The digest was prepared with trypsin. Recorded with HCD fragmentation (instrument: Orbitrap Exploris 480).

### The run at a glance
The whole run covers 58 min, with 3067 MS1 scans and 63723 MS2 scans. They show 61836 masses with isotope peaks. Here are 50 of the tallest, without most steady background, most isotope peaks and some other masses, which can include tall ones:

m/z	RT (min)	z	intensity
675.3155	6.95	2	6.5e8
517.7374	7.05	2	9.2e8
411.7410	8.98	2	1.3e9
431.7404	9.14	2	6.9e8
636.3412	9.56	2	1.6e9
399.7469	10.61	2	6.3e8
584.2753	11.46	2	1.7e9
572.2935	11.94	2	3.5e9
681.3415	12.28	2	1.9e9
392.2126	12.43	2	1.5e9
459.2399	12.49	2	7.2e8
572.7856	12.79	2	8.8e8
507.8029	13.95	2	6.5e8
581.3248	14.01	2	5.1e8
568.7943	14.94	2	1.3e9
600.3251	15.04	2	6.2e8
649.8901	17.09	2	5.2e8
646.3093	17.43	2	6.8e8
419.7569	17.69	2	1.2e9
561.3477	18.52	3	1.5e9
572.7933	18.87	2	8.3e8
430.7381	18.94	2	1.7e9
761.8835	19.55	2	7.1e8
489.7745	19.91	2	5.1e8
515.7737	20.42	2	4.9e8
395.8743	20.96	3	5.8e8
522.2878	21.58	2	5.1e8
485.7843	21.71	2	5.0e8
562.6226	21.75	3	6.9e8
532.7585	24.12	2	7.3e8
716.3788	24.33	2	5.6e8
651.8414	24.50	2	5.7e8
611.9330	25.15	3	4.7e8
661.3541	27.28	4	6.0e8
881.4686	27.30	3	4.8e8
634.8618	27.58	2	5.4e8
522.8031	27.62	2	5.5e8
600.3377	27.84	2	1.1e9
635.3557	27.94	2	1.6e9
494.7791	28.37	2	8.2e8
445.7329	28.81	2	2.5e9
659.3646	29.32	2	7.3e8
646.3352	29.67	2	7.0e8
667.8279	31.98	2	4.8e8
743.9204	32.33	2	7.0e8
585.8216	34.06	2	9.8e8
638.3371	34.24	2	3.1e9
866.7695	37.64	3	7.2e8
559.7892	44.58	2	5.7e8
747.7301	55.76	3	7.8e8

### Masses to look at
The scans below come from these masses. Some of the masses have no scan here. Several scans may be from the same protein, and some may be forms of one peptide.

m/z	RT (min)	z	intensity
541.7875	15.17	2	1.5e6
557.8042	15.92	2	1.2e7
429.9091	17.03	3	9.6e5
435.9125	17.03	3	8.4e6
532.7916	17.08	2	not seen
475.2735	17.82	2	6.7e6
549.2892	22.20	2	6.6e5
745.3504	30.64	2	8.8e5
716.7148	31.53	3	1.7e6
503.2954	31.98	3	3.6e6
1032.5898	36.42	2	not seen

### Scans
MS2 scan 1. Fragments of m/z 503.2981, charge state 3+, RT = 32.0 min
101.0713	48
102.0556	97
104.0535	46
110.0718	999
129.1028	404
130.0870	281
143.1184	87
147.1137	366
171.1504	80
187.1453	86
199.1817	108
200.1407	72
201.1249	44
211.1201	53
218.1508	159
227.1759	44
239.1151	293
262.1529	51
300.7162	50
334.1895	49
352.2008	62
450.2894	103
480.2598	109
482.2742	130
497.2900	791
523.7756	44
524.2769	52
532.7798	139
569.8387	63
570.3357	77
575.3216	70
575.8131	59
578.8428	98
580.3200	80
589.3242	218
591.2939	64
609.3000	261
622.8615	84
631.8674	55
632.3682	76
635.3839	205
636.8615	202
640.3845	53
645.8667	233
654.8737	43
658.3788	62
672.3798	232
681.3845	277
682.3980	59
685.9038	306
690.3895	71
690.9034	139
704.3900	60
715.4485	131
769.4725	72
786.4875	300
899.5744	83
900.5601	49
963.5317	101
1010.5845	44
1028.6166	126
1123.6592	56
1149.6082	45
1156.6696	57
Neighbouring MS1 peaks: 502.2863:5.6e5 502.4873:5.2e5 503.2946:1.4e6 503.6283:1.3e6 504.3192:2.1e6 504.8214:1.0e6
Ion assignments:
y1 +K	147.11
y2 +A	218.15
y5^2 +RLL	300.72
y6 +D	715.45
y7 +A	786.49
y8 +L	899.57
y8^2	450.29
y9 +E	1028.62
y10 +Q	1156.67
y10^2	578.84
y11^2 +I	635.38
y12^2 +T	685.90
b2 +HT	239.12
b3 +I	352.20
b4 +Q	480.26
b5 +E	609.30
b9^2	532.78
b10^2 +L	589.32
b11^2 +L	645.87
b12^2 +A	681.38
y1-H2O	129.10
y1-NH3	130.09
y2-H2O	200.14
y2-NH3	201.12
y10-H2O^2	569.84
b3-H2O	334.19
b5-H2O	591.29
b9-H2O^2	523.78
b10-H2O^2	580.32
b11-H2O^2	636.86
b12-H2O^2	672.38
a2	211.12
precursor-H2O^3	497.29
int LL-CO	199.18
int LL	227.18
immonium Q	101.07
immonium E	102.06
immonium H	110.07
b9-H2O^2 iso1	524.28
y10-H2O^2 iso1	570.34
Suggested sequence: HTIQELADRLLAK, 90%
From: Uncharacterized protein (C3Y92_06725, A0A4P6HJB7, Solidesulfovibrio carbinolicus)

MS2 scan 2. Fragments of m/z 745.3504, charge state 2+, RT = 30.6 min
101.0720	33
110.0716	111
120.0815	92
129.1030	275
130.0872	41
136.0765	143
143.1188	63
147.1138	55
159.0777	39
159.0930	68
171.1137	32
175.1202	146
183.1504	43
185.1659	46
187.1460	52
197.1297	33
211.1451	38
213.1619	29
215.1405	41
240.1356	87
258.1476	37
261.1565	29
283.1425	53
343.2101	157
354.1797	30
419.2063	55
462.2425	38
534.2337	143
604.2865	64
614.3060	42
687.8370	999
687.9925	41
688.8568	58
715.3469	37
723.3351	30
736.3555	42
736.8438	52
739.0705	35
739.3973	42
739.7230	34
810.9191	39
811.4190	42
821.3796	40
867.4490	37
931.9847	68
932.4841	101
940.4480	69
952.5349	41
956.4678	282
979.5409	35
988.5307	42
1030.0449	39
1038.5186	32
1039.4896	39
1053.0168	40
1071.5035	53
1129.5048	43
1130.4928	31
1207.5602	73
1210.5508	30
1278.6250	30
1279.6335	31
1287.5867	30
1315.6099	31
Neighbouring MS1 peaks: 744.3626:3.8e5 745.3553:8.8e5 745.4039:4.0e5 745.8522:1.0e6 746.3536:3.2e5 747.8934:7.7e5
Ion assignments:
y1 +R	175.12
y7	956.47
y8 +D	1071.50
y9^2 +R	614.31
y10^2 +F	687.84
b3 +DFR	419.21
b4 +D	534.23
b9	1129.50
precursor-NH3^2	736.84
immonium F	120.08
immonium Y	136.08
immonium W	159.09
Suggested sequence: DFRDPAYYTWR, 99%
From: Dissimilatory-type sulfite reductase subunit beta (dsrB, A0A4P6HUH6, Solidesulfovibrio carbinolicus)

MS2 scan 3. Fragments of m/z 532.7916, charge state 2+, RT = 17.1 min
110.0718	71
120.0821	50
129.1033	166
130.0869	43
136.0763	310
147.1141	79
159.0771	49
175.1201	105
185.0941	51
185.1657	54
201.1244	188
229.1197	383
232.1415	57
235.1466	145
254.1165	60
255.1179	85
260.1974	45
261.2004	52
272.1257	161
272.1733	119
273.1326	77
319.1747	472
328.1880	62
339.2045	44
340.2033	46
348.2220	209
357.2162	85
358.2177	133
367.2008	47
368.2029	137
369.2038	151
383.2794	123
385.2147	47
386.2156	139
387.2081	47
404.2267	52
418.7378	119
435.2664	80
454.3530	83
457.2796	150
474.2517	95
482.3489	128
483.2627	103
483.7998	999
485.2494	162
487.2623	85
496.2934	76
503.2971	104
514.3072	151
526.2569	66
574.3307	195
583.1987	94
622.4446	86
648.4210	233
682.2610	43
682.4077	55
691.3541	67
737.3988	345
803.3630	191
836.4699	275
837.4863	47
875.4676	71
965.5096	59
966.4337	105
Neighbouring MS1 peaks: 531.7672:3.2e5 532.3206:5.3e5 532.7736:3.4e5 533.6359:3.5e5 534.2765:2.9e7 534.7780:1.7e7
Ion assignments:
y1 +R	175.12
y4 +KEA	503.30
y5 +A	574.33
y6 +Y	737.40
y6^2	369.20
y7 +V	836.47
y7^2	418.74
y8 +E	965.51
y8^2	483.26
b2 +VE	229.12
b3 +V	328.19
y8-H2O^2	474.25
a2	201.12
immonium Y	136.08
Suggested sequence: VEVYAKEAR, 99%
From: Dissimilatory-type sulfite reductase subunit beta (dsrB, A0A4P6HUH6, Solidesulfovibrio carbinolicus)

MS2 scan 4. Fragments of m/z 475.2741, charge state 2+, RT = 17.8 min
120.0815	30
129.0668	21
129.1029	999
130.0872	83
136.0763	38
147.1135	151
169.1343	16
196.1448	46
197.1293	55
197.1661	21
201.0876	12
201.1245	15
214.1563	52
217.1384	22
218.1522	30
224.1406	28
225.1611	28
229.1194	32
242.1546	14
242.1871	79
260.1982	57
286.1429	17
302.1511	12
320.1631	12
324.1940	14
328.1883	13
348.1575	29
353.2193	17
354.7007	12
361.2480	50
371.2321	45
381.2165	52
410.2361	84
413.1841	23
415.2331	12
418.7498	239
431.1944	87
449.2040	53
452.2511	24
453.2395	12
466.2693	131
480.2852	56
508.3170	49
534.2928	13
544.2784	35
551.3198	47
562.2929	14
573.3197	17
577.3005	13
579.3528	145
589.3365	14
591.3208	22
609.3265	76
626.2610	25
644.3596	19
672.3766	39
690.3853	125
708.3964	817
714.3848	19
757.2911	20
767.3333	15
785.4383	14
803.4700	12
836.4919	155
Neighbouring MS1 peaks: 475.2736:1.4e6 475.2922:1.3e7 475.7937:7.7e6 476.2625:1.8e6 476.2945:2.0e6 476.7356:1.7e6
Ion assignments:
y1 +K	147.11
y2 +A	218.15
y3 +Y	381.22
y4 +V	480.29
y5 +E	609.33
y6 +V	708.40
y6^2	354.70
b2 +QI	242.15
y1-H2O	129.10
y1-NH3	130.09
y2-NH3	201.12
y5-H2O	591.32
y6-H2O	690.39
y7-H2O	803.47
b2-H2O	224.14
b3-NH3	324.19
b4-H2O	452.25
b4-NH3	453.24
b5-H2O	551.32
b6-H2O	714.38
a2	214.16
precursor-H2O^2	466.27
int VE	229.12
int VEV	328.19
immonium Y	136.08
Suggested sequence: QIVEVYAK, 99%
From: Dissimilatory-type sulfite reductase subunit beta (dsrB, A0A4P6HUH6, Solidesulfovibrio carbinolicus)

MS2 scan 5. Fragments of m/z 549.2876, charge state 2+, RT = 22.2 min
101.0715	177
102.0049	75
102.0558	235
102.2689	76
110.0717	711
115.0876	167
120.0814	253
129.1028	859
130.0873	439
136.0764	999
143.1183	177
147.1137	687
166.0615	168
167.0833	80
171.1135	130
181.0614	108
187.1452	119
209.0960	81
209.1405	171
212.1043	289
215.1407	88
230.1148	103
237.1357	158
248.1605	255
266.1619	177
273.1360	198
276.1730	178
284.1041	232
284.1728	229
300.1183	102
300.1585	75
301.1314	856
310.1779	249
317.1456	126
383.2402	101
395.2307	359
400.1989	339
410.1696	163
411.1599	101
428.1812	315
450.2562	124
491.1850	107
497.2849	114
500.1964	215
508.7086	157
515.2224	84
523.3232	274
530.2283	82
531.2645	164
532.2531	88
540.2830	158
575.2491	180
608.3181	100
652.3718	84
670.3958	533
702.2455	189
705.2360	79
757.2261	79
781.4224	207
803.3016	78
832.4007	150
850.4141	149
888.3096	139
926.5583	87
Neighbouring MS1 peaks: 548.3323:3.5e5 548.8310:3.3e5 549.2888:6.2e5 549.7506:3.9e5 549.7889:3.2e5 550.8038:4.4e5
Ion assignments:
y1 +K	147.11
y2 +T	248.16
y3 +F	395.23
y4 +K	523.32
y5 +F	670.40
y7^2 +TQ	450.26
b3 +[Gln->pyro-Glu]-QST	300.12
b4 +Q	428.18
b5 +F	575.25
b7 +KF	850.41
y1-H2O	129.10
y1-NH3	130.09
y6-NH3	781.42
b2-H2O	181.06
b4-H2O	410.17
b7-H2O	832.40
precursor-H2O^2	540.28
int STQ	317.15
immonium Q	101.07
immonium F	120.08
Suggested sequence: [Gln->pyro-Glu]-QSTQFKFTK, 99%
From: Dissimilatory-type sulfite reductase subunit beta (dsrB, A0A4P6HUH6, Solidesulfovibrio carbinolicus)

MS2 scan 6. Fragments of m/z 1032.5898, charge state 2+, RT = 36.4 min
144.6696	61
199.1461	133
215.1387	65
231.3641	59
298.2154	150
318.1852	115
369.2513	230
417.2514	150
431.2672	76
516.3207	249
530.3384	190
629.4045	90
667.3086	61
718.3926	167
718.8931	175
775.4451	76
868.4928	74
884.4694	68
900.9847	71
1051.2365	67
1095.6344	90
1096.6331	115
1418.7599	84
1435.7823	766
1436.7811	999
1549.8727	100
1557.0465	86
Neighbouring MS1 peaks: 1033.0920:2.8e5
Ion assignments:
y9	1095.63
y12 +PNE	1435.78
y12^2	718.39
b2 +VV	199.15
b3 +V	298.22
b4 +A	369.25
b5 +F	516.32
b6 +I	629.40
y12-NH3	1418.76
int TL	215.14
int VAF	318.19
int VVAF	417.25
int VAFI	431.27
y12^2 iso1	718.89
y9 iso1	1096.63
y12 iso1	1436.78
Suggested sequence: VVVAFIPNEPPRWPTLTK, 90%
From: Dissimilatory-type sulfite reductase subunit beta (dsrB, A0A4P6HUH6, Solidesulfovibrio carbinolicus)

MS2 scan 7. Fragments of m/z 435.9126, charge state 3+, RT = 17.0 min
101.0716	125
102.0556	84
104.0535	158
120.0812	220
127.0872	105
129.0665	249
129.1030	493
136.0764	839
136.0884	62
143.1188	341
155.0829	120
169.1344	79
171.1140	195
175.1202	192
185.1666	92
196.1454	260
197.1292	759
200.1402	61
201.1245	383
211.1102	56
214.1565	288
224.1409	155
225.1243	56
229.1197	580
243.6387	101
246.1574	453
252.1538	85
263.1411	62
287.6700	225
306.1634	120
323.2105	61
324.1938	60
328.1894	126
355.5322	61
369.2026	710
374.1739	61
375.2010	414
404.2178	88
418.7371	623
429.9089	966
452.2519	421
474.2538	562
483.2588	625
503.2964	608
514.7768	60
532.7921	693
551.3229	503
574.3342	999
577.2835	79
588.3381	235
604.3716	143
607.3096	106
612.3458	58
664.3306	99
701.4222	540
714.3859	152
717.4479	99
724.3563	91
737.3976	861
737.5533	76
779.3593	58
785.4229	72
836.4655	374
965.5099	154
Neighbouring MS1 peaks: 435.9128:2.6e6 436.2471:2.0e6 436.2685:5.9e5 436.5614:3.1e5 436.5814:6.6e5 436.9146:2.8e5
Compared with scan 3, this peptide measures about 241.15 Da heavier. The peaks in common include scan 3's y4, y5, y6, y6^2, y7, y7^2, y8 and y8^2.
Ion assignments:
y1 +R	175.12
y2 +A	246.16
y3 +E	375.20
y4 +K	503.30
y4^2	252.15
y5 +A	574.33
y5^2	287.67
y6 +Y	737.40
y6^2	369.20
y7 +V	836.47
y7^2	418.74
y8 +E	965.51
y8^2	483.26
y9^2 +V	532.79
y9^3	355.53
y4-NH3^2	243.64
y8-H2O^2	474.25
b2-H2O	224.14
b2-NH3	225.12
b3-H2O	323.21
b3-NH3	324.19
b4-H2O	452.25
b5-H2O	551.32
b6-H2O	714.39
b7-H2O	785.42
a1	101.07
a2	214.16
precursor-H2O^3	429.91
int AK	200.14
int VE-CO	201.12
int VE-H2O	211.11
int VE	229.12
int VY	263.14
int VEV	328.19
immonium E	102.06
immonium Y	136.08
Suggested sequence: QIVEVYAKEAR, 99%
From: Dissimilatory-type sulfite reductase subunit beta (dsrB, A0A4P6HUH6, Solidesulfovibrio carbinolicus)

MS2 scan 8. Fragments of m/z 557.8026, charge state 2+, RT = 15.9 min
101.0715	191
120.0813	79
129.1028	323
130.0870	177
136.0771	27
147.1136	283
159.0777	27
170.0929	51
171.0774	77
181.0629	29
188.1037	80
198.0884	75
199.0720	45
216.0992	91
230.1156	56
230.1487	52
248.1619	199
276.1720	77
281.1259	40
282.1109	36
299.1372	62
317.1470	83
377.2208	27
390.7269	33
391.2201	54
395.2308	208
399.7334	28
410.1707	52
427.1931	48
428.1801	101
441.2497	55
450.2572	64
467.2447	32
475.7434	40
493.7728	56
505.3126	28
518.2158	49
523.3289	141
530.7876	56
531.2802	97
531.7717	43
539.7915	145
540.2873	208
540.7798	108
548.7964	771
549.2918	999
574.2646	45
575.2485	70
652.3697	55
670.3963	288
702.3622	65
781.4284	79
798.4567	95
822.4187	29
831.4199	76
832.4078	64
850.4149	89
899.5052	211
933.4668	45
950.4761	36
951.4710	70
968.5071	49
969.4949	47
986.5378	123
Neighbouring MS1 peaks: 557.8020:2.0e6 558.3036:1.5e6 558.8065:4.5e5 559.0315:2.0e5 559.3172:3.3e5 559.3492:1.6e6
Against scan 5, this peptide measures about 17.03 Da heavier. The peaks in common include scan 5's y1, y2, y3, y4, y5 and y7^2. Shifted by that mass: that scan's b3 to 317.15.
Ion assignments:
y1 +K	147.11
y2 +T	248.16
y3 +F	395.23
y4 +K	523.33
y5 +F	670.40
y6 +Q	798.46
y6^2	399.73
y7 +T	899.51
y7^2	450.26
y8 +S	986.54
y8^2	493.77
b2 +QS	216.10
b3 +T	317.15
y1-H2O	129.10
y1-NH3	130.09
y2-H2O	230.15
y3-H2O	377.22
y4-H2O	505.31
y6-NH3	781.43
y6-H2O^2	390.73
y6-NH3^2	391.22
y7-H2O^2	441.25
b2-H2O	198.09
b2-NH3	199.07
b3-H2O	299.14
b4-H2O	427.19
b4-NH3	428.18
b5-H2O	574.26
b5-NH3	575.25
b6-H2O	702.36
b7-NH3	850.41
b8-H2O	950.48
b8-NH3	951.47
b8-H2O^2	475.74
a1	101.07
a2	188.10
precursor-H2O^2	548.80
precursor-NH3^2	549.29
int TQ	230.12
int FK	276.17
immonium F	120.08
Suggested sequence: QSTQFKFTK, 99%
From: Dissimilatory-type sulfite reductase subunit beta (dsrB, A0A4P6HUH6, Solidesulfovibrio carbinolicus)

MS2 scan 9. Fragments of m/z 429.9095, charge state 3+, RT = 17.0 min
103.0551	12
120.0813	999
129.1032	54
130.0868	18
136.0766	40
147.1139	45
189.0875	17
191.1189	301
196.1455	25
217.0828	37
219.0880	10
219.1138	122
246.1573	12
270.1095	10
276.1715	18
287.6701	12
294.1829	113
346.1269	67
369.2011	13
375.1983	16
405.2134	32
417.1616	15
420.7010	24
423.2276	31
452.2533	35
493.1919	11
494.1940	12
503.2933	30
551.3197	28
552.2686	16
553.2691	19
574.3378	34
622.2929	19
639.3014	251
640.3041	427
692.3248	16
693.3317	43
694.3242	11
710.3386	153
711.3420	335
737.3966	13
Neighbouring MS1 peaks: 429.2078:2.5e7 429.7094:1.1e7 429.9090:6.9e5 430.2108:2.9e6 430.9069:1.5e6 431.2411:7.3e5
Ion assignments:
y2 +AR	246.16
y3 +E	375.20
y4 +K	503.29
y5 +A	574.34
y5^2	287.67
y6 +Y	737.40
y6^2	369.20
b4	452.25
b5 +V	551.32
immonium Y	136.08
Suggested sequence: QIVE[Dehydrated]VYAKEAR, 35%
From: Dissimilatory-type sulfite reductase subunit beta (dsrB, A0A4P6HUH6, Solidesulfovibrio carbinolicus), if the peptide is right

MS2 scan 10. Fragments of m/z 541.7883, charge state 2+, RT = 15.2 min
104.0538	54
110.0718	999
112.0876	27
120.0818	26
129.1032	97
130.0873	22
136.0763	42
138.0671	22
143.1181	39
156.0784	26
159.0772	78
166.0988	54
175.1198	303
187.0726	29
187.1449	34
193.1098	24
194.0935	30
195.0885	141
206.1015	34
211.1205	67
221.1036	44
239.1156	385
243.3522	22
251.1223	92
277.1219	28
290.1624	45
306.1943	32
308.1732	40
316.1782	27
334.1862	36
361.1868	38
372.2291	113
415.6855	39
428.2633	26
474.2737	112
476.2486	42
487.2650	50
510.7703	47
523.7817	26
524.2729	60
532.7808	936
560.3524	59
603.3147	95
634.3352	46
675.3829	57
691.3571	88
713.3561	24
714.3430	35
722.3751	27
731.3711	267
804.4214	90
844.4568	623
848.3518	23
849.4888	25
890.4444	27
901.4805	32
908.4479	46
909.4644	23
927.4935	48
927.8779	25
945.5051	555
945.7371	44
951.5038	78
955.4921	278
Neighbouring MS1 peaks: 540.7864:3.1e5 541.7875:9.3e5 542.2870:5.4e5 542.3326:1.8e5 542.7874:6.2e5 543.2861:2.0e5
Relative to scan 1, this peptide measures about 425.31 Da lighter. Recurring here: that scan's b2. Moved by the same mass: scan 1's y7 to 361.19 (y3 here), y8 to 474.27 (y4 here), y9 to 603.31 (y5 here), y10 to 731.37 (y6 here).
Ion assignments:
y1 +R	175.12
y3 +AD	361.19
y4 +L	474.27
y5 +E	603.31
y6 +Q	731.37
y7 +I	844.46
y8 +T	945.51
b2 +HT	239.12
b6	722.38
b8 +AD	908.45
y6-H2O	713.36
y6-NH3	714.34
y8-H2O	927.49
b2-H2O	221.10
b3-H2O	334.19
b8-H2O	890.44
a2	211.12
precursor-H2O^2	532.78
int AD-CO	159.08
int AD	187.07
immonium H	110.07
immonium R-NH3	112.09
Suggested sequence: HTIQELADR, 99%
From: Uncharacterized protein (C3Y92_06725, A0A4P6HJB7, Solidesulfovibrio carbinolicus)

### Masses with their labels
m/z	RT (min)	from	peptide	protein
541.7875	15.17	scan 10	HTIQELADR	Uncharacterized protein (A0A4P6HJB7)
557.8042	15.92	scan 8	QSTQFKFTK	dsrB
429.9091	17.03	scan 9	QIVE[Dehydrated]VYAKEAR (only a guess)	dsrB, if the peptide is right
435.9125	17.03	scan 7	QIVEVYAKEAR	dsrB
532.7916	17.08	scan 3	VEVYAKEAR	dsrB
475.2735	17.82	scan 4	QIVEVYAK	dsrB
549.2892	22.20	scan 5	[Gln->pyro-Glu]-QSTQFKFTK	dsrB
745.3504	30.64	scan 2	DFRDPAYYTWR	dsrB
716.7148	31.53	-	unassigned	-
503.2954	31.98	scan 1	HTIQELADRLLAK	Uncharacterized protein (A0A4P6HJB7)
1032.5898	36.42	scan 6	VVVAFIPNEPPRWPTLTK	dsrB

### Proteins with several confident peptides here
- Scans 1 and 10: 2 peptides of Uncharacterized protein (C3Y92_06725, A0A4P6HJB7, Solidesulfovibrio carbinolicus). These scans cover residues 50-62 of its 74 residues.
- Scans 2, 3, 4, 5, 6, 7 and 8: 6 peptides of Dissimilatory-type sulfite reductase subunit beta (dsrB, A0A4P6HUH6, Solidesulfovibrio carbinolicus). These scans cover residues 301-318, 322-332 and 364-383 of its 387 residues. Scan 9 may belong here too.